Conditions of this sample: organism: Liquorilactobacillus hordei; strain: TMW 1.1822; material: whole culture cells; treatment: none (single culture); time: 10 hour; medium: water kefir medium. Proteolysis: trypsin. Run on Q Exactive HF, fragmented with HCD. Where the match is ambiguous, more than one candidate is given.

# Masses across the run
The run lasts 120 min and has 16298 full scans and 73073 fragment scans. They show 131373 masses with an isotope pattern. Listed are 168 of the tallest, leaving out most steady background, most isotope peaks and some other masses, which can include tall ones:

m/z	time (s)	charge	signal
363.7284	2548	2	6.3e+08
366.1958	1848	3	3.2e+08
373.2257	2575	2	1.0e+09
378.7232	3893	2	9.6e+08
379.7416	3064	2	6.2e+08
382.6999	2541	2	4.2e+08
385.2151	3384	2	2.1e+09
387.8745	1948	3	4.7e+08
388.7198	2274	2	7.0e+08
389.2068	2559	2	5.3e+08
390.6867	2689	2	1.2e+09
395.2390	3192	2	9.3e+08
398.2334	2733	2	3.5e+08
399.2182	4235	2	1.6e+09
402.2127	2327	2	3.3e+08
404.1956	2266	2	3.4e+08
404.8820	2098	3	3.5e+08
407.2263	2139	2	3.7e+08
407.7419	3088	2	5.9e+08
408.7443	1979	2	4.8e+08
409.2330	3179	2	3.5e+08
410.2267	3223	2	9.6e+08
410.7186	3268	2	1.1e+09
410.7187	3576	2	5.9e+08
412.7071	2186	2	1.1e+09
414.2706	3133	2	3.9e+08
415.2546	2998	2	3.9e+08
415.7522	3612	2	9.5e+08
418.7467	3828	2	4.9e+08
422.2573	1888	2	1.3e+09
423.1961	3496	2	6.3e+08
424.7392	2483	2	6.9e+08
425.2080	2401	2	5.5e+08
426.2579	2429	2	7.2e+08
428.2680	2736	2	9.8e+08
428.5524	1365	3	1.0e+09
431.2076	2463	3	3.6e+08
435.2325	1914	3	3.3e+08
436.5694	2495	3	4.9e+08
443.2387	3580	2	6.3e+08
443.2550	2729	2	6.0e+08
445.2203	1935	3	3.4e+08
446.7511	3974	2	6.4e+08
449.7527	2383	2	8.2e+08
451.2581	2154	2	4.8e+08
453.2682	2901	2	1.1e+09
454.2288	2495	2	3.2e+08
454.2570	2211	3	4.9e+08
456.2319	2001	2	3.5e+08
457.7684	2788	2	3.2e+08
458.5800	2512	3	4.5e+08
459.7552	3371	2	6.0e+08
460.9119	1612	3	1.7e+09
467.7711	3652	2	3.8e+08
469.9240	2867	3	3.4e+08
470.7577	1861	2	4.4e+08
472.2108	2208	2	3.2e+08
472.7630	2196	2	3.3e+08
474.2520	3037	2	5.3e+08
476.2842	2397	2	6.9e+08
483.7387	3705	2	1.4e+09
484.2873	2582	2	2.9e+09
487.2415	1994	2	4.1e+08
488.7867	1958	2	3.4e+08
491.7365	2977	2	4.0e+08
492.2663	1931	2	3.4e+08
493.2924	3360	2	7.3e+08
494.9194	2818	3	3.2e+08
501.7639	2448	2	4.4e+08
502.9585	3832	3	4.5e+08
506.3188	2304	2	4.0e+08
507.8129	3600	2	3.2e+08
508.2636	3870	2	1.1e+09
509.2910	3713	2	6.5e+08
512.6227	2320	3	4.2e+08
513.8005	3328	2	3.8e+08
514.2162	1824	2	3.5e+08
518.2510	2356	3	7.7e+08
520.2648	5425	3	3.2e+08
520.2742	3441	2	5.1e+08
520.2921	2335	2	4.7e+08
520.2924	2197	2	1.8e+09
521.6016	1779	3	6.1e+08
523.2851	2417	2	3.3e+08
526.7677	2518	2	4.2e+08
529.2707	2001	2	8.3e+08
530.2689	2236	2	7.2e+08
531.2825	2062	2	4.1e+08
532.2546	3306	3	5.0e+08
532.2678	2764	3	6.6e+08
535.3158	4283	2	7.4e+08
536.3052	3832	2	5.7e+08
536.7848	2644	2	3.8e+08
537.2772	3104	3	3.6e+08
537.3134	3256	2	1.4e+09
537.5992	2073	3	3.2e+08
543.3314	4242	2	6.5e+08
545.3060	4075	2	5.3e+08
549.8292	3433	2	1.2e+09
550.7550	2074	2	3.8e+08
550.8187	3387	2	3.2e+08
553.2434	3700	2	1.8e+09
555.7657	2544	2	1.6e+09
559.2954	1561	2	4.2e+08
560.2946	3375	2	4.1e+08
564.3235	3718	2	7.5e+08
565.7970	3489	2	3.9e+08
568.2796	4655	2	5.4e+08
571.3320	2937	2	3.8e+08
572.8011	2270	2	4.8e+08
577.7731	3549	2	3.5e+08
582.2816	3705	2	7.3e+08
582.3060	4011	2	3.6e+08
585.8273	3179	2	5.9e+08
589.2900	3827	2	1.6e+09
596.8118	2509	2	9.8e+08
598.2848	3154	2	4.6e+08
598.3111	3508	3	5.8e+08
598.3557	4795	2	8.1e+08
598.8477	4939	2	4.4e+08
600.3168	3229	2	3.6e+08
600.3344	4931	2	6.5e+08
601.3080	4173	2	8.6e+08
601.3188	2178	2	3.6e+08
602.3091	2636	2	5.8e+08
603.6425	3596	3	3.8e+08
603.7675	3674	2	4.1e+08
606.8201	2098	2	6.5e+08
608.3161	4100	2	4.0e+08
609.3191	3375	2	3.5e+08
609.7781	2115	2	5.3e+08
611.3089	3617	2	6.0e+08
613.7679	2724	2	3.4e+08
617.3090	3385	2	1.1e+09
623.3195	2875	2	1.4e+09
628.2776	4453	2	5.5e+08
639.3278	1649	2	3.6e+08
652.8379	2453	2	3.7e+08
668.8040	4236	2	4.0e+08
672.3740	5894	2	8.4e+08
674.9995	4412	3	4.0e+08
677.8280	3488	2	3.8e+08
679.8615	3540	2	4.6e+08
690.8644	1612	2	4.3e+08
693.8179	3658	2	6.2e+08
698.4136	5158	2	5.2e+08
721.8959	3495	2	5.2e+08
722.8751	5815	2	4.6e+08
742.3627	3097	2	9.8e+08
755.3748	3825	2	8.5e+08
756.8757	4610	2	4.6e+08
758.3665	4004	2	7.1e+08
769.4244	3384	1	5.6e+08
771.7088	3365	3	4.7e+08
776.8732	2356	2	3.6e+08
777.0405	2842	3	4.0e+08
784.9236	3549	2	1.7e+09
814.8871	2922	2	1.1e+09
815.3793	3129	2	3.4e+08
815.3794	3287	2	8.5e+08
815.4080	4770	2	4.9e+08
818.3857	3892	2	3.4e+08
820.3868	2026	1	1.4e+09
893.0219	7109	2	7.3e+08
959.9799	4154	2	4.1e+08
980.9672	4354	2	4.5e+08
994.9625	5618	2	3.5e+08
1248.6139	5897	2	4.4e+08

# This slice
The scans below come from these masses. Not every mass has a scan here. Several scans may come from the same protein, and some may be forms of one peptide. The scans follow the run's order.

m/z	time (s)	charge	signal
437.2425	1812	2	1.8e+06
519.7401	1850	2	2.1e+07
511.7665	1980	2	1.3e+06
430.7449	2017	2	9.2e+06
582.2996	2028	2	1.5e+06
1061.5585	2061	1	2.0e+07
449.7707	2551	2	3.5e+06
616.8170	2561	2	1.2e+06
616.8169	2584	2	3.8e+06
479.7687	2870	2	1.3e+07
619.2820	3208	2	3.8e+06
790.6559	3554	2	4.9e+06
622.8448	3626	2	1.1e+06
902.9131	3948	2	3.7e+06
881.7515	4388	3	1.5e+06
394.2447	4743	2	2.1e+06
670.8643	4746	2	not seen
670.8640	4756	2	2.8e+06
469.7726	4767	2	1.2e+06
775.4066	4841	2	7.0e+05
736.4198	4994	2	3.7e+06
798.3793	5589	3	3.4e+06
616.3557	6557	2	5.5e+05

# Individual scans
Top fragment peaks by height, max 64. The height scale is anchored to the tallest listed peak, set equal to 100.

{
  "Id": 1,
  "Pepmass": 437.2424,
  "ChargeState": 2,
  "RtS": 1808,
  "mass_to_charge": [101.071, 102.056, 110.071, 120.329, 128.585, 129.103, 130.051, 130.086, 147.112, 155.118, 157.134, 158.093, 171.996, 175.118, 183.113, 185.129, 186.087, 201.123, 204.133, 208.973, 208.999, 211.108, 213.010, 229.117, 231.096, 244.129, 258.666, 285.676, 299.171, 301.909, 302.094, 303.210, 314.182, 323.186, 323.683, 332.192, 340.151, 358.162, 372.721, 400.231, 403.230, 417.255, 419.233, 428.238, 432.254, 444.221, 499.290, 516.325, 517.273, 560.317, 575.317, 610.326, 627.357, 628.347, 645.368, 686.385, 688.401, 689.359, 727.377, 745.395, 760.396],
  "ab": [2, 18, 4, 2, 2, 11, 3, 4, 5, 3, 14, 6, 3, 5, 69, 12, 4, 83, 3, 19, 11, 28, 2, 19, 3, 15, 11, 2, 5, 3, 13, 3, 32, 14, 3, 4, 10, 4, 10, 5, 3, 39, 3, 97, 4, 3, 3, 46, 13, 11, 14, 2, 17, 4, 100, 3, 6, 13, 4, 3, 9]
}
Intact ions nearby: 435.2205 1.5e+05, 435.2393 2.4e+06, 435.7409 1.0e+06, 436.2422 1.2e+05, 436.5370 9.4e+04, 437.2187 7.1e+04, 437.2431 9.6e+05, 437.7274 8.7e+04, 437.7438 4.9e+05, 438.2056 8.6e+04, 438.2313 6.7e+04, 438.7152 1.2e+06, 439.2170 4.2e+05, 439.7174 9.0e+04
Possible identities: {"NALTAAGAGK": 0.70}
From: GTP cyclohydrolase 1 type 2 homolog (BSQ49_06475, A0A3S6QU78, Liquorilactobacillus hordei), if the peptide is right
Explained peaks:
129.103 → y1-H2O
130.086 → y1-NH3
147.112 → y1
158.093 → a2
186.087 → b2
204.133 → y2
299.171 → b3
314.182 → y4-H2O
332.192 → y4
403.230 → y5
428.238 → precursor-H2O^2
575.317 → y7
688.401 → y8
727.377 → b9
Further peaks fit a co-eluting peptide: LAEQGISR (2+), giving y1 175.118, b2 185.129, y4 432.254, y5 560.317, y6 689.359, y7 760.396

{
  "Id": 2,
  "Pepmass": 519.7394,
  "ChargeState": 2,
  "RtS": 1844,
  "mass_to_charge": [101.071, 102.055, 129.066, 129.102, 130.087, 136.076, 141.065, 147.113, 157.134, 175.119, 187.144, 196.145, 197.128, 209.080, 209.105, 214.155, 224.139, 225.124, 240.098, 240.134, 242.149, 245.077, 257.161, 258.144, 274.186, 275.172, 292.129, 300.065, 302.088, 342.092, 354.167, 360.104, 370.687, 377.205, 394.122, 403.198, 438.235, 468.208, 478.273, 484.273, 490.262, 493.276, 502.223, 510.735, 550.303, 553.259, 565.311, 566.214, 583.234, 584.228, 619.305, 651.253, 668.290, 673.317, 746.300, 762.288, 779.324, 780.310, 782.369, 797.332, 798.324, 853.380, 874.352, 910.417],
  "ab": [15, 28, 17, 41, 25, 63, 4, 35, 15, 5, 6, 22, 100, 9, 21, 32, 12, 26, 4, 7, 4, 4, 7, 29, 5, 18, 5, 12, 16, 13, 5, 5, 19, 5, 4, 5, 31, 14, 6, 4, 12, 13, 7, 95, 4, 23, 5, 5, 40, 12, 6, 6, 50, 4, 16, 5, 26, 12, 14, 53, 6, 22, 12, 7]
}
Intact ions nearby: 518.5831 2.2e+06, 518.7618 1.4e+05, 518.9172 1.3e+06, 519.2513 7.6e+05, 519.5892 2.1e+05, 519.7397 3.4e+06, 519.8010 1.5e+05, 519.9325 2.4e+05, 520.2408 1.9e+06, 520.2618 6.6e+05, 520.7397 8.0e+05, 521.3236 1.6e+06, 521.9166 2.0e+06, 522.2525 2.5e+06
Possible identities: {"QLEDDYQK": 0.99}
From: Lipopolysaccharide assembly protein A domain-containing protein (BSQ49_07765, A0A3Q8CT47, Liquorilactobacillus hordei)
Explained peaks:
101.071 → a1
102.055 → E immonium
129.102 → y1-H2O
130.087 → y1-NH3
136.076 → Y immonium
147.113 → y1
214.155 → a2
224.139 → b2-H2O
225.124 → b2-NH3
242.149 → b2
245.077 → int. ED
257.161 → y2-H2O
258.144 → y2-NH3
275.172 → y2
292.129 → int. YQ
342.092 → int. EDD-H2O
354.167 → b3-NH3
360.104 → int. EDD
394.122 → int. DDY
438.235 → y3
468.208 → b4-H2O
510.735 → precursor-H2O^2
553.259 → y4
583.234 → b5-H2O
668.290 → y5
746.300 → b6-H2O
779.324 → y6-H2O
780.310 → y6-NH3
797.332 → y6
874.352 → b7-H2O
910.417 → y7

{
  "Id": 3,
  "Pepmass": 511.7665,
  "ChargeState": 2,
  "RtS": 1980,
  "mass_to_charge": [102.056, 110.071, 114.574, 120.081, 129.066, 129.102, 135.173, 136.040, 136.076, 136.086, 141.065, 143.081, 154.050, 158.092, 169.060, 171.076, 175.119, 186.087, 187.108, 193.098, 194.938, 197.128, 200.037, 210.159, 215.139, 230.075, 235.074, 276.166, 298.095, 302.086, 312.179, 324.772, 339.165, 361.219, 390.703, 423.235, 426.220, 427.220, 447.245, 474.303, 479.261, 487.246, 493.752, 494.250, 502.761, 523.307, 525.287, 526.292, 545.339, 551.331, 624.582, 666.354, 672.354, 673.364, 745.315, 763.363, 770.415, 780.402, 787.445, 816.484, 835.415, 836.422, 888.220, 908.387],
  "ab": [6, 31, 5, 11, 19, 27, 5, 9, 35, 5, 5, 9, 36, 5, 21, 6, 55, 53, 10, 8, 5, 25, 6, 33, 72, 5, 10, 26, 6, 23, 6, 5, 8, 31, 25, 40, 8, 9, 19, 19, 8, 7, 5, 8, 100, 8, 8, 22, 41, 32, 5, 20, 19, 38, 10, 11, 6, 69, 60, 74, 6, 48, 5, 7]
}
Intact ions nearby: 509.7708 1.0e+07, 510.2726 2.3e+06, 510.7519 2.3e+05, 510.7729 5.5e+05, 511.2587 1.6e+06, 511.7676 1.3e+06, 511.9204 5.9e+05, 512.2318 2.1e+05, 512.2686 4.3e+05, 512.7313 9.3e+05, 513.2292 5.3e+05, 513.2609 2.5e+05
Possible identities: {"EINDKFTR": 0.99}
From: Amino acid permease (BSQ49_09385, A0A3S6QXF3, Liquorilactobacillus hordei)
Explained peaks:
102.056 → a1
120.081 → F immonium
158.092 → y1-NH3
175.119 → y1
215.139 → a2
276.166 → y2
339.165 → b3-H2O
390.703 → y6^2
423.235 → y3
447.245 → y7^2
502.761 → precursor-H2O^2
551.331 → y4
666.354 → y5
780.402 → y6

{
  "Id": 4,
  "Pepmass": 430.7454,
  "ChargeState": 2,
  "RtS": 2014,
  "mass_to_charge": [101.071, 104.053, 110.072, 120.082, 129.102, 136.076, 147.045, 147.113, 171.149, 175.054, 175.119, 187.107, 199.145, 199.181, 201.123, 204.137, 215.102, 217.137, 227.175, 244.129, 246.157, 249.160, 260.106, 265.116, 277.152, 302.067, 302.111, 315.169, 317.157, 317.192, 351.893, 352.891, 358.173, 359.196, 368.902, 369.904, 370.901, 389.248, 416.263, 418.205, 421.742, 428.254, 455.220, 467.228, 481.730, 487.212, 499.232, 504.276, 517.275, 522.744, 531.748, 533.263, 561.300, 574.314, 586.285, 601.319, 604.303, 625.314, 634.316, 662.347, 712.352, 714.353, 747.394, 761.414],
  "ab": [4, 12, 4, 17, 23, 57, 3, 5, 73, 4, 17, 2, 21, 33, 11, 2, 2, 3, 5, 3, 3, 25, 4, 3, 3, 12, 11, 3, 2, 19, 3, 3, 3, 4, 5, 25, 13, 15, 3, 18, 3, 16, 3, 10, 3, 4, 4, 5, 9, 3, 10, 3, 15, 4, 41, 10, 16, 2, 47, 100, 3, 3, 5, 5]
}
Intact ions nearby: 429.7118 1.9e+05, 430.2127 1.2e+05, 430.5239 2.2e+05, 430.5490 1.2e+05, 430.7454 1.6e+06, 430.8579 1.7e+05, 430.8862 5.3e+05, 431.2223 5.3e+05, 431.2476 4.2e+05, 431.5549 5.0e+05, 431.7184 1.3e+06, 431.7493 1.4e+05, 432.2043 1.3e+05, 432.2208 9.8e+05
Possible identities: {"VVTGDITR": 0.99}
From: GTP cyclohydrolase 1 type 2 homolog (BSQ49_06475, A0A3S6QU78, Liquorilactobacillus hordei)
Explained peaks:
171.149 → a2
175.119 → y1
199.145 → b2
244.129 → y4-NH3^2
389.248 → y3
421.742 → precursor-H2O^2
504.276 → y4
561.300 → y5
662.347 → y6
761.414 → y7

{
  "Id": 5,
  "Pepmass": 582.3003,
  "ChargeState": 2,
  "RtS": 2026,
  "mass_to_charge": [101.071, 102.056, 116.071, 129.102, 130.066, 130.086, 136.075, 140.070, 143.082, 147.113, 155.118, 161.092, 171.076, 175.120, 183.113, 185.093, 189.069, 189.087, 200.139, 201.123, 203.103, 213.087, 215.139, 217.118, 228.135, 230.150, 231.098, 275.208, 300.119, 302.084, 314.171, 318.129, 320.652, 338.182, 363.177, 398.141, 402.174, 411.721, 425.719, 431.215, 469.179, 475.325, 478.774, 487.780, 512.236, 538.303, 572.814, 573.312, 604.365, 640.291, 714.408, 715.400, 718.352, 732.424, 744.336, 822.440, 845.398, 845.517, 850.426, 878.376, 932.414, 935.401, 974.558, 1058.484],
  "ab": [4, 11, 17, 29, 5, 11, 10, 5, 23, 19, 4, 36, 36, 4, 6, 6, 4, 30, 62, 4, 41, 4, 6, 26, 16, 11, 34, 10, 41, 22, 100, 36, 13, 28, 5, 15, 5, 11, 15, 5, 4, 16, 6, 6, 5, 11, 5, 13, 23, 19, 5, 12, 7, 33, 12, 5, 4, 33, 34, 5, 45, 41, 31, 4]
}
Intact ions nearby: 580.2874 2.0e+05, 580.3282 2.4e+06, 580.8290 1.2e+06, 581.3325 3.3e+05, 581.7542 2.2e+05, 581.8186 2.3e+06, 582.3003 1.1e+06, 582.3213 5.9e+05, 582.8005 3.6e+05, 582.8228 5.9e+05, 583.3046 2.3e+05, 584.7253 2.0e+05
Possible identities: not identified
Several fragments fit a peptide of similar m/z: STELQESLKK (2+), giving y1 147.113, b2 189.087, y2 275.208, b3 318.129, b4 431.215, y4 475.325, y5 604.365, y6 732.424, y8 974.558

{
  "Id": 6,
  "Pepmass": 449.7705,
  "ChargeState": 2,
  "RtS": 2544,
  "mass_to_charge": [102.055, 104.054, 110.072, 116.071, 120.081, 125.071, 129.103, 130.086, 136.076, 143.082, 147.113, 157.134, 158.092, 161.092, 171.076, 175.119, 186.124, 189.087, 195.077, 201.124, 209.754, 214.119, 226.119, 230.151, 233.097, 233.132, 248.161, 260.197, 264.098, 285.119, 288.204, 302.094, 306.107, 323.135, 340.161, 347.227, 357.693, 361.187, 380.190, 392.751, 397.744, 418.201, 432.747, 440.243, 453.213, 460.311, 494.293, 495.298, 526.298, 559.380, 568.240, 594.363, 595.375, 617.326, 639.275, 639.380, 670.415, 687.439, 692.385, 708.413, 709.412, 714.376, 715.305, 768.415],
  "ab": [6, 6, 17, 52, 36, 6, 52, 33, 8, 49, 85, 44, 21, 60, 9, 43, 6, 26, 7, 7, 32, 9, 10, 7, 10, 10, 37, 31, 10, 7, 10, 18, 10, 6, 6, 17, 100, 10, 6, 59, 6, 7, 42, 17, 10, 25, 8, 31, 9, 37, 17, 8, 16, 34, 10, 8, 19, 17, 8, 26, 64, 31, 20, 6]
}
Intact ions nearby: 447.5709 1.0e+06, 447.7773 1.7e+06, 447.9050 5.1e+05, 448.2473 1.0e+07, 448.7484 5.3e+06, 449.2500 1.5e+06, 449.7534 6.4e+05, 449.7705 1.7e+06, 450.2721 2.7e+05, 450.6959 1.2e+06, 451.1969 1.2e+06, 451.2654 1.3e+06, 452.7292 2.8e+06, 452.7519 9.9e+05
Possible identities: {"NPQVTVIK": 0.98}
From: Amino acid permease (BSQ49_09385, A0A3S6QXF3, Liquorilactobacillus hordei)
Explained peaks:
129.103 → y1-H2O
130.086 → y1-NH3
147.113 → y1
195.077 → b2-NH3
260.197 → y2
323.135 → b3-NH3
340.161 → b3
392.751 → y7^2
460.311 → y4
559.380 → y5
670.415 → y6-NH3
687.439 → y6

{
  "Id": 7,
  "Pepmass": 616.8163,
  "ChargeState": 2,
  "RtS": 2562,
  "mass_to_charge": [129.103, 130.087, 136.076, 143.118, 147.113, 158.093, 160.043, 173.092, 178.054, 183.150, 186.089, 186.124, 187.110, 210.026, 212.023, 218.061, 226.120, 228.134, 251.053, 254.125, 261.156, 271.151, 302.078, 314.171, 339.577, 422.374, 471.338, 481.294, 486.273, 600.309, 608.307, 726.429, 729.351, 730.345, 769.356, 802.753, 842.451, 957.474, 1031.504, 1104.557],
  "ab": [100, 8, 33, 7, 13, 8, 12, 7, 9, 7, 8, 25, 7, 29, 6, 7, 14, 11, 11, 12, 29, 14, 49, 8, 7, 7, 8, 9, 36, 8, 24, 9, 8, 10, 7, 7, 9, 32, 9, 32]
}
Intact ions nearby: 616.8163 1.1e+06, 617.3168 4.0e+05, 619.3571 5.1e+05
Possible identities: {"KFDLENPQNK": 0.99}
From: GTP cyclohydrolase 1 type 2 homolog (BSQ49_06475, A0A3S6QU78, Liquorilactobacillus hordei)
Explained peaks:
129.103 → y1-H2O
130.087 → y1-NH3
147.113 → y1
261.156 → y2
486.273 → y4
600.309 → y5
608.307 → precursor-NH3^2
729.351 → y6
730.345 → b6-NH3
842.451 → y7
957.474 → y8

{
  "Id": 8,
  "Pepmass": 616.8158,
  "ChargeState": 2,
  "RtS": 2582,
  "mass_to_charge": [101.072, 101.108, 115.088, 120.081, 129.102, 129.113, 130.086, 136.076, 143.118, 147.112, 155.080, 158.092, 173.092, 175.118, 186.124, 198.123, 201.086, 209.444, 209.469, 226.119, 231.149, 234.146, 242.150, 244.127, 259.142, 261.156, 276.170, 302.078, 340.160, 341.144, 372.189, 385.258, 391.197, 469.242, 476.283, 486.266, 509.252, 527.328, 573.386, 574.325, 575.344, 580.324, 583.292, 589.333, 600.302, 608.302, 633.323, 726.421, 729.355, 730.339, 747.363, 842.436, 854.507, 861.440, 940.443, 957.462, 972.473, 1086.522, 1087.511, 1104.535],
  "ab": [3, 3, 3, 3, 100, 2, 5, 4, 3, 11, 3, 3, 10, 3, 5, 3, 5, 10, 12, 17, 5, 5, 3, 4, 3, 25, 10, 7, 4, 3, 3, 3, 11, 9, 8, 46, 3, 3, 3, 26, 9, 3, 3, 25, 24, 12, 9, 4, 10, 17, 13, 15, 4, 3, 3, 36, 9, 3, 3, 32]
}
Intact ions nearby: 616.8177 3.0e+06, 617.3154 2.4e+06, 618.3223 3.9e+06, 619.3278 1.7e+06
The same precursor as scan 7 and at about the same time. The peaks in common include scan 7's y1, y2, y4, y6, y7 and y8.
Possible identities: {"KFDLENPQNK": 0.99}
From: GTP cyclohydrolase 1 type 2 homolog (BSQ49_06475, A0A3S6QU78, Liquorilactobacillus hordei)
Explained peaks:
101.072 → Q immonium
101.108 → a1
120.081 → F immonium
129.102 → y1-H2O
130.086 → y1-NH3
147.112 → y1
198.123 → int. PQ-CO
226.119 → int. PQ
244.127 → y2-NH3
259.142 → b2-NH3
261.156 → y2
276.170 → b2
340.160 → int. NPQ
341.144 → int. ENP
372.189 → y3-NH3
391.197 → b3
469.242 → y4-NH3
486.266 → y4
608.302 → precursor-NH3^2
633.323 → b5
729.355 → y6
730.339 → b6-NH3
747.363 → b6
842.436 → y7
940.443 → y8-NH3
957.462 → y8
972.473 → b8
1086.522 → b9
1087.511 → y9-NH3
1104.535 → y9

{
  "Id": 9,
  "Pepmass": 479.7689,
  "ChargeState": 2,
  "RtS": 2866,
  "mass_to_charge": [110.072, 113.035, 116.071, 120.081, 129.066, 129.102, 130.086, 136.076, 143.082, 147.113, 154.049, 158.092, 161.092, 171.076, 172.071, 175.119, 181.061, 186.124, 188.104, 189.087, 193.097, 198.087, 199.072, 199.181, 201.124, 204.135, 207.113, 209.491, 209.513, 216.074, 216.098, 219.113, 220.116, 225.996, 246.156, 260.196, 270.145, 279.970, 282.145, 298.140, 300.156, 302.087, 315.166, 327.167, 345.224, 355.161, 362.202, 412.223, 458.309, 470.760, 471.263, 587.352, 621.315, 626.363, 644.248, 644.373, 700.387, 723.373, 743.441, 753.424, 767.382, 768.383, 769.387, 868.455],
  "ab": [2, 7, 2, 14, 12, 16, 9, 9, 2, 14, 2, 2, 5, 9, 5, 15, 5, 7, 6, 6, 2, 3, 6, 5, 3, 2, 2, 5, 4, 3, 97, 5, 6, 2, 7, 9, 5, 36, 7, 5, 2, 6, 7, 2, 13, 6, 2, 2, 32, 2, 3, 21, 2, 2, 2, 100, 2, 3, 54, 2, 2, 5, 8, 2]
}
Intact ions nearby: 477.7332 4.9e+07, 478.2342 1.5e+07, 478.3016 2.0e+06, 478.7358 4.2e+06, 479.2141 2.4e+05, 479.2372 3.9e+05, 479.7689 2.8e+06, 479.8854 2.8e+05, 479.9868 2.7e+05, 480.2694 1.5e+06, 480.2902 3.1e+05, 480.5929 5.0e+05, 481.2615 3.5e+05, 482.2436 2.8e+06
Possible identities: {"TNVGEIVAR": 0.99}
From: GTP cyclohydrolase 1 type 2 homolog (BSQ49_06475, A0A3S6QU78, Liquorilactobacillus hordei)
Explained peaks:
158.092 → y1-NH3
175.119 → y1
188.104 → a2
198.087 → b2-H2O
199.072 → b2-NH3
216.098 → b2
246.156 → y2
282.145 → int. GEI-H2O
298.140 → b3-NH3
300.156 → int. GEI
315.166 → b3
345.224 → y3
355.161 → b4-NH3
458.309 → y4
470.760 → precursor-H2O^2
587.352 → y5
626.363 → y6-H2O
644.373 → y6
743.441 → y7

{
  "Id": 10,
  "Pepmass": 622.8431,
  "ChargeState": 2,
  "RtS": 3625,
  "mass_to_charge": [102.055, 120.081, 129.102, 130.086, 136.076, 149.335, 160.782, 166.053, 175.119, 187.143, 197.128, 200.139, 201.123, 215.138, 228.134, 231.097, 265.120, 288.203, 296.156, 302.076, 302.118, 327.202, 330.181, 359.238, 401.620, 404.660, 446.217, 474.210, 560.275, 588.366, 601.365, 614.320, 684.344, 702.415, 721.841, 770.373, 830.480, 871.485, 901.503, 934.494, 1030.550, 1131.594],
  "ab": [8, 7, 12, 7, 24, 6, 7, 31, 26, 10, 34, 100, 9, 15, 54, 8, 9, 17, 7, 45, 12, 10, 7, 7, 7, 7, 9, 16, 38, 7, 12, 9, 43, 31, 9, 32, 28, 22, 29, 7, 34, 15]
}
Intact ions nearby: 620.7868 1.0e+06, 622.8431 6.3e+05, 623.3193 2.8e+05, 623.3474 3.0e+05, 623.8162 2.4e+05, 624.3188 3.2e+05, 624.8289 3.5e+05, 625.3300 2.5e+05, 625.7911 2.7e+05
Possible identities: {"LTEAQTEIALR": 0.99}
From: Urocanate hydratase (hutU, A0A3S6QQX2, Liquorilactobacillus hordei)
Explained peaks:
102.055 → E immonium
175.119 → y1
187.143 → a2
197.128 → b2-H2O
215.138 → b2
288.203 → y2
359.238 → y3
601.365 → y5
702.415 → y6
830.480 → y7
901.503 → y8
1030.550 → y9
1131.594 → y10

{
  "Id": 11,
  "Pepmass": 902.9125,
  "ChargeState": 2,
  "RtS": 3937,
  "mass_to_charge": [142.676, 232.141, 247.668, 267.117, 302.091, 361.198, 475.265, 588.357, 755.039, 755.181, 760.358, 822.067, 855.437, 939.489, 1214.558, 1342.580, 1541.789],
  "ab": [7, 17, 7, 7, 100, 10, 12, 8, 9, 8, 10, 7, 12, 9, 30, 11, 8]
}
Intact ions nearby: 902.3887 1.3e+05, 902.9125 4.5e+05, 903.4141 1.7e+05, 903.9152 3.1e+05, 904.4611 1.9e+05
Possible identities: {"IGEYQDC[Carbamidomethyl]SYTISGVGR": 0.90}
From: GTP cyclohydrolase 1 type 2 homolog (BSQ49_06475, A0A3S6QU78, Liquorilactobacillus hordei)
Explained peaks:
232.141 → y2
475.265 → y5
588.357 → y6
939.489 → y9
1214.558 → y11
1342.580 → y12

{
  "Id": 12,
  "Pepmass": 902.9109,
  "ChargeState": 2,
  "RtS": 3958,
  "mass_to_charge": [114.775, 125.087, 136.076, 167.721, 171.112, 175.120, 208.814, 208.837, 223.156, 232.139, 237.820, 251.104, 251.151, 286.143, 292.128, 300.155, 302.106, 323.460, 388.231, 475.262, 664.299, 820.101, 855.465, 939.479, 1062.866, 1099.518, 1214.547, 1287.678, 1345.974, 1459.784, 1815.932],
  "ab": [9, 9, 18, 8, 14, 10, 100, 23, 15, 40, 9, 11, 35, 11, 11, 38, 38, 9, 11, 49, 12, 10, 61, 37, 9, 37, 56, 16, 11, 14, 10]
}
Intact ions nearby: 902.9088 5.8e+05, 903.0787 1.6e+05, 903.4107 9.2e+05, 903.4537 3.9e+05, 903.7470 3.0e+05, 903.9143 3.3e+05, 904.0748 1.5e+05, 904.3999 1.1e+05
The same precursor as scan 11 and at about the same time. Recurring here: scan 11's y2, y5, y9 and y11.
Possible identities: {"IGEYQDC[Carbamidomethyl]SYTISGVGR": 0.99}
From: GTP cyclohydrolase 1 type 2 homolog (BSQ49_06475, A0A3S6QU78, Liquorilactobacillus hordei)
Explained peaks:
136.076 → Y immonium
171.112 → b2
175.120 → y1
232.139 → y2
251.104 → int. SY
292.128 → int. YQ
300.155 → b3
388.231 → y4
475.262 → y5
939.479 → y9
1099.518 → y10
1214.547 → y11

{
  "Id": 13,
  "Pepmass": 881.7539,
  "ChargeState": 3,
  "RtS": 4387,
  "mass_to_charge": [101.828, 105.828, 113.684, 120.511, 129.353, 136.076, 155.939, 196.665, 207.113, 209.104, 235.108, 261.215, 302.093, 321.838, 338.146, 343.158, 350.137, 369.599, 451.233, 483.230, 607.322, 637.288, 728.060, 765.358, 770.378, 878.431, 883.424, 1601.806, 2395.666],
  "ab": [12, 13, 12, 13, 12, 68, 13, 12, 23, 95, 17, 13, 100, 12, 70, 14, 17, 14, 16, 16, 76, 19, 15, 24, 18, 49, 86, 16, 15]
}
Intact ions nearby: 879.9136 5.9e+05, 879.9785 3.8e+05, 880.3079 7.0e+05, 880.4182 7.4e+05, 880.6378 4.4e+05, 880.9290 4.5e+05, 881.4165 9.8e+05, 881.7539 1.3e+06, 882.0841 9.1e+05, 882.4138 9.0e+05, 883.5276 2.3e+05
Possible identities: no reliable match

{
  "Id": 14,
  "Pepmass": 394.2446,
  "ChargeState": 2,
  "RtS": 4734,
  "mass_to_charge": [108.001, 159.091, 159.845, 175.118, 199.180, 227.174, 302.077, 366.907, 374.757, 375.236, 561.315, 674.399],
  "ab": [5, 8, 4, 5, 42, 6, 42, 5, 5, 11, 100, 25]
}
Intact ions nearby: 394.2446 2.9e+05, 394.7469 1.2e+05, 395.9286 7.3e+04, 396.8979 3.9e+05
Possible identities: {"LIGNKSR": 0.50}
From: Dol-P-Glc:Glc(2)Man(9)GlcNAc(2)-PP-Dol alpha-1,2-glucosyltransferase (DIE2, P50076, Saccharomyces cerevisiae), if the peptide is right
Explained peaks:
175.118 → y1
199.180 → a2
227.174 → b2
561.315 → y5
674.399 → y6

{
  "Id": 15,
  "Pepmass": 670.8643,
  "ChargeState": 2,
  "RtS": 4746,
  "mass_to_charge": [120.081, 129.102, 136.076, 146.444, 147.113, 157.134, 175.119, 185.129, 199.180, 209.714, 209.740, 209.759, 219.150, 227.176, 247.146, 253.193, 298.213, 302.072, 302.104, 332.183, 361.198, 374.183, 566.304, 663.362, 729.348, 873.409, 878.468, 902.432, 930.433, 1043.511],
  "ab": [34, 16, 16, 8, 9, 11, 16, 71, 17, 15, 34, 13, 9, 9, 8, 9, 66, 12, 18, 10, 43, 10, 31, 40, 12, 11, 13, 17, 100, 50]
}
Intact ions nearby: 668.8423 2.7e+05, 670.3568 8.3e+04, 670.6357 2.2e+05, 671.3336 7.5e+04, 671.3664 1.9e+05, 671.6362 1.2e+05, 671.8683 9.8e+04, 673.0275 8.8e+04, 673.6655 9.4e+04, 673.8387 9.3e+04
Possible identities: {"IAILGGSGSQFYK": 0.99}
From: GTP cyclohydrolase 1 type 2 homolog (BSQ49_06475, A0A3S6QU78, Liquorilactobacillus hordei)
Explained peaks:
120.081 → F immonium
129.102 → y1-H2O
136.076 → Y immonium
147.113 → y1
157.134 → a2
185.129 → b2
199.180 → int. IL-CO
227.176 → int. IL
298.213 → b3
729.348 → y6
873.409 → y8
930.433 → y9
1043.511 → y10

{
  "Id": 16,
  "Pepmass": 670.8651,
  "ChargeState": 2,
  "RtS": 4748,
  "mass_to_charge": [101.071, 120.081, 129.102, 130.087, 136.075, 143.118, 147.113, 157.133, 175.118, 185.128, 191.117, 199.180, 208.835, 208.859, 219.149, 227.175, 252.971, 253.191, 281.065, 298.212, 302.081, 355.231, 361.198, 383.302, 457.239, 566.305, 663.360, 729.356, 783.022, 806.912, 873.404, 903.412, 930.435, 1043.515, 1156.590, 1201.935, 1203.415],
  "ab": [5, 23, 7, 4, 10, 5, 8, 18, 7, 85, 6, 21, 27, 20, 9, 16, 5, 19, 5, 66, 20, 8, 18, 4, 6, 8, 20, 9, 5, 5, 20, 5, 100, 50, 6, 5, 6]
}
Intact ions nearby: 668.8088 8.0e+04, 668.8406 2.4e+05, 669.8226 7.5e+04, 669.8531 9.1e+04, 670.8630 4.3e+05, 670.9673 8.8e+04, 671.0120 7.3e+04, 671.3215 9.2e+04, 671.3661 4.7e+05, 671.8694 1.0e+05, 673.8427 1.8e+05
The same precursor as scan 15 and at about the same time. The peaks in common include scan 15's b2, b3, y1, y6, y8, y9 and y10.
Possible identities: {"IAILGGSGSQFYK": 0.99}
From: GTP cyclohydrolase 1 type 2 homolog (BSQ49_06475, A0A3S6QU78, Liquorilactobacillus hordei)
Explained peaks:
101.071 → Q immonium
120.081 → F immonium
129.102 → y1-H2O
130.087 → y1-NH3
136.075 → Y immonium
147.113 → y1
157.133 → a2
185.128 → b2
199.180 → int. IL-CO
227.175 → int. IL
298.212 → b3
355.231 → int. AILG
457.239 → y3
729.356 → y6
873.404 → y8
930.435 → y9
1043.515 → y10
1156.590 → y11

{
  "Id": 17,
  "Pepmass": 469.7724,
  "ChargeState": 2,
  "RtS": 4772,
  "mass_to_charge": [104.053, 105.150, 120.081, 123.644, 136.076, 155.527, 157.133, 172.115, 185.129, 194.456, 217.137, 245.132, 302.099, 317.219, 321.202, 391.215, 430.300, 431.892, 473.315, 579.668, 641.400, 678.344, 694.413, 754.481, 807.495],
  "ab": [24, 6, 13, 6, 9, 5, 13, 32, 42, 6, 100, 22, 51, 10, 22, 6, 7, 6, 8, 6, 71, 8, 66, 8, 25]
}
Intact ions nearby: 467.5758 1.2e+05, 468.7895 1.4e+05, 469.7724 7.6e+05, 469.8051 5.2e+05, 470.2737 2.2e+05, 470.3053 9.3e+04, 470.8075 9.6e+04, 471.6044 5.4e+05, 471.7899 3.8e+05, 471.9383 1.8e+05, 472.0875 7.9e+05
Possible identities: {"MLYTLGLK": 0.98}
From: Amino acid permease (BSQ49_09385, A0A3S6QXF3, Liquorilactobacillus hordei)
Explained peaks:
104.053 → M immonium
136.076 → Y immonium
217.137 → a2
245.132 → b2
317.219 → y3
430.300 → y4
694.413 → y6
807.495 → y7

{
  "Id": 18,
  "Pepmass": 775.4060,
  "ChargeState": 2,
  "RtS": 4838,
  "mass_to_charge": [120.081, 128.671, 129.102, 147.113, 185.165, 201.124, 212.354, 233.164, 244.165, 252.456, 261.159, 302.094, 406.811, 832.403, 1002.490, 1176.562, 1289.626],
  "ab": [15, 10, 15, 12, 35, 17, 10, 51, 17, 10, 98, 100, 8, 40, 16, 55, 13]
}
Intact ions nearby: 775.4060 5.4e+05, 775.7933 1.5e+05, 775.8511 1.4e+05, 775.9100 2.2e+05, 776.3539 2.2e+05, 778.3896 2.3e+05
Possible identities: {"LFISSGLGGMSGAQPK": 0.90}
From: Urocanate hydratase (hutU, A0A3S6QQX2, Liquorilactobacillus hordei)
Explained peaks:
120.081 → F immonium
129.102 → y1-H2O
147.113 → y1
201.124 → int. IS
233.164 → a2
244.165 → y2
261.159 → b2
832.403 → y9
1002.490 → y11
1176.562 → y13
1289.626 → y14

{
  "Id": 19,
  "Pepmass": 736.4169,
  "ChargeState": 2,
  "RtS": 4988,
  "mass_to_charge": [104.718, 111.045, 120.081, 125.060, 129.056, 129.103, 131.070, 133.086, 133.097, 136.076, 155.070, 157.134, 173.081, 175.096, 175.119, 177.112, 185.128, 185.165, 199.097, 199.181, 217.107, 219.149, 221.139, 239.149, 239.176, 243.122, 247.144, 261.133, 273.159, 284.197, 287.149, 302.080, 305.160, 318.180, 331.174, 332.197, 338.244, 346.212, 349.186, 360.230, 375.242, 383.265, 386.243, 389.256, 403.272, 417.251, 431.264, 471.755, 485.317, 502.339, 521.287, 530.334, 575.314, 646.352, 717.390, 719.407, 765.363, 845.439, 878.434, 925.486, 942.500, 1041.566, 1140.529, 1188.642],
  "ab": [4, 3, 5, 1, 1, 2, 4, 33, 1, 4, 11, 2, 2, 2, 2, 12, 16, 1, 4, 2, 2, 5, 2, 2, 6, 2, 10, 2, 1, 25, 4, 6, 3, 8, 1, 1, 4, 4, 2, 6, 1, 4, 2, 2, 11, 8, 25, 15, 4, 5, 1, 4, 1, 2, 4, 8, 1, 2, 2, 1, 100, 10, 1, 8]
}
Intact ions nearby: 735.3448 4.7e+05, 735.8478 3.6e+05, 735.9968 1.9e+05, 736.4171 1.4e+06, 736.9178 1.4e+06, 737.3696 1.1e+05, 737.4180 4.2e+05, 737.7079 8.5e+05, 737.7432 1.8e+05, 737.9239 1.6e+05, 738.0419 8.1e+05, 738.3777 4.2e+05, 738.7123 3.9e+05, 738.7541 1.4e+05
Possible identities: {"LAVFVPQAAAETVR": 0.99}
From: GTP cyclohydrolase 1 type 2 homolog (BSQ49_06475, A0A3S6QU78, Liquorilactobacillus hordei)
Explained peaks:
120.081 → F immonium
157.134 → a2
175.119 → y1
185.128 → b2
219.149 → int. VF-CO
247.144 → int. VF
284.197 → b3
318.180 → int. AVF
346.212 → int. VFV
403.272 → a4
417.251 → int. AVFV
431.264 → b4
471.755 → y9^2
502.339 → a5
521.287 → y10^2
530.334 → b5
575.314 → y5
646.352 → y6
717.390 → y7
845.439 → y8
942.500 → y9
1041.566 → y10
1188.642 → y11

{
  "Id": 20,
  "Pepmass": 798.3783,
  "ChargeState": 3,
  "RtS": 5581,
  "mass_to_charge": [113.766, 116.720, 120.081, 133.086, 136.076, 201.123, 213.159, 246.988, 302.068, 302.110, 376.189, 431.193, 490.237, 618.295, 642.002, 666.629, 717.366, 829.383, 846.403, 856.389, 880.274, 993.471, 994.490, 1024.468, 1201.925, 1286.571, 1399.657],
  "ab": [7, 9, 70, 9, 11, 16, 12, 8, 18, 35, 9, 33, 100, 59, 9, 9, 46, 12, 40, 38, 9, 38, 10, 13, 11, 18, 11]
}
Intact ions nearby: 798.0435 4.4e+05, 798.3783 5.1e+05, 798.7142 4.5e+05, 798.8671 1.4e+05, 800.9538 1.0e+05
Possible identities: {"TVHPYEEPAFDLFEVQGNGSR as its M+1 isotope": 0.90}
From: GTP cyclohydrolase 1 type 2 homolog (BSQ49_06475, A0A3S6QU78, Liquorilactobacillus hordei)
Explained peaks:
120.081 → F immonium
136.076 → Y immonium
201.123 → b2
376.189 → int. FDL
431.193 → int. PAFD
490.237 → y5
618.295 → y6
717.366 → y7
829.383 → y8-NH3
846.403 → y8
856.389 → b7
993.471 → y9
1024.468 → b9
1286.571 → b11
1399.657 → b12

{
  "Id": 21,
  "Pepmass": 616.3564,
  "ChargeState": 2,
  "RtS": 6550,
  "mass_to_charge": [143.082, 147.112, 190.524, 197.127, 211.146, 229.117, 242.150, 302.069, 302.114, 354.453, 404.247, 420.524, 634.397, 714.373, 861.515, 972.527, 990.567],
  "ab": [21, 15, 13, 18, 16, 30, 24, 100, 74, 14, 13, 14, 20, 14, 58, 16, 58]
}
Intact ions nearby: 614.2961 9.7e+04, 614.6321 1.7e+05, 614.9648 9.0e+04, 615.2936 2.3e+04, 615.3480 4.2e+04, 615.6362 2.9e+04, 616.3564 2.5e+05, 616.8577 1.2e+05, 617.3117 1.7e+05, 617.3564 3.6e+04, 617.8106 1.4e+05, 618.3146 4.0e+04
Possible identities: {"AAVENLFNLIK": 0.99}
From: Uncharacterized protein (BSQ49_10585, A0A3Q8CYF1, Liquorilactobacillus hordei)
Explained peaks:
143.082 → b2
147.112 → y1
229.117 → int. VE
242.150 → b3
634.397 → y5
861.515 → y7
972.527 → b9
990.567 → y8

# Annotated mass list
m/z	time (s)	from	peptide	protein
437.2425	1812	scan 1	NALTAAGAGK (uncertain)	GTP cyclohydrolase 1 type 2 homolog (A0A3S6QU78), if the peptide is right
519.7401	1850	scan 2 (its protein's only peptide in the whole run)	QLEDDYQK	Lipopolysaccharide assembly protein A domain-containing protein (A0A3Q8CT47) (rests on one peptide)
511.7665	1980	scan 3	EINDKFTR	Amino acid permease (A0A3S6QXF3)
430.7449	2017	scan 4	VVTGDITR	GTP cyclohydrolase 1 type 2 homolog (A0A3S6QU78)
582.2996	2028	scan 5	unlabelled	-
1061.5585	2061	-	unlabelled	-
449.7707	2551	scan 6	NPQVTVIK	Amino acid permease (A0A3S6QXF3)
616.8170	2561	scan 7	KFDLENPQNK	GTP cyclohydrolase 1 type 2 homolog (A0A3S6QU78)
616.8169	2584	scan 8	KFDLENPQNK	GTP cyclohydrolase 1 type 2 homolog (A0A3S6QU78)
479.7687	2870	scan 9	TNVGEIVAR	GTP cyclohydrolase 1 type 2 homolog (A0A3S6QU78)
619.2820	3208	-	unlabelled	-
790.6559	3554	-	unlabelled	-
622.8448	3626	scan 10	LTEAQTEIALR	hutU
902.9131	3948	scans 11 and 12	IGEYQDC[Carbamidomethyl]SYTISGVGR	GTP cyclohydrolase 1 type 2 homolog (A0A3S6QU78)
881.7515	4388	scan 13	unlabelled	-
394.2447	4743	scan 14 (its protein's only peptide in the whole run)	LIGNKSR (only a guess)	DIE2, if the peptide is right (rests on one peptide)
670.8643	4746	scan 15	IAILGGSGSQFYK	GTP cyclohydrolase 1 type 2 homolog (A0A3S6QU78)
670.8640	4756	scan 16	IAILGGSGSQFYK	GTP cyclohydrolase 1 type 2 homolog (A0A3S6QU78)
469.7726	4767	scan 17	MLYTLGLK	Amino acid permease (A0A3S6QXF3)
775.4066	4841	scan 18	LFISSGLGGMSGAQPK	hutU
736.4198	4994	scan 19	LAVFVPQAAAETVR	GTP cyclohydrolase 1 type 2 homolog (A0A3S6QU78)
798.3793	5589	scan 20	TVHPYEEPAFDLFEVQGNGSR as its M+1 isotope	GTP cyclohydrolase 1 type 2 homolog (A0A3S6QU78)
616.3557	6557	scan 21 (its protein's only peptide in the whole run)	AAVENLFNLIK	Uncharacterized protein (A0A3Q8CYF1) (rests on one peptide)

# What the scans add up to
- Scans 3, 6 and 17: 3 peptides of Amino acid permease (BSQ49_09385, A0A3S6QXF3, Liquorilactobacillus hordei). These scans cover residues 229-236, 310-317 and 319-326 of its 457 residues.
- Scans 4, 7, 8, 9, 11, 12, 15, 16, 19 and 20: 7 peptides of GTP cyclohydrolase 1 type 2 homolog (BSQ49_06475, A0A3S6QU78, Liquorilactobacillus hordei). These scans cover residues 2-10, 75-84, 137-150, 161-176, 219-239, 272-279 and 284-296 of its 371 residues. Scan 1 may belong here too.
- Scans 10 and 18: 2 peptides of Urocanate hydratase (hutU, A0A3S6QQX2, Liquorilactobacillus hordei). These scans cover residues 57-67 and 267-282 of its 694 residues.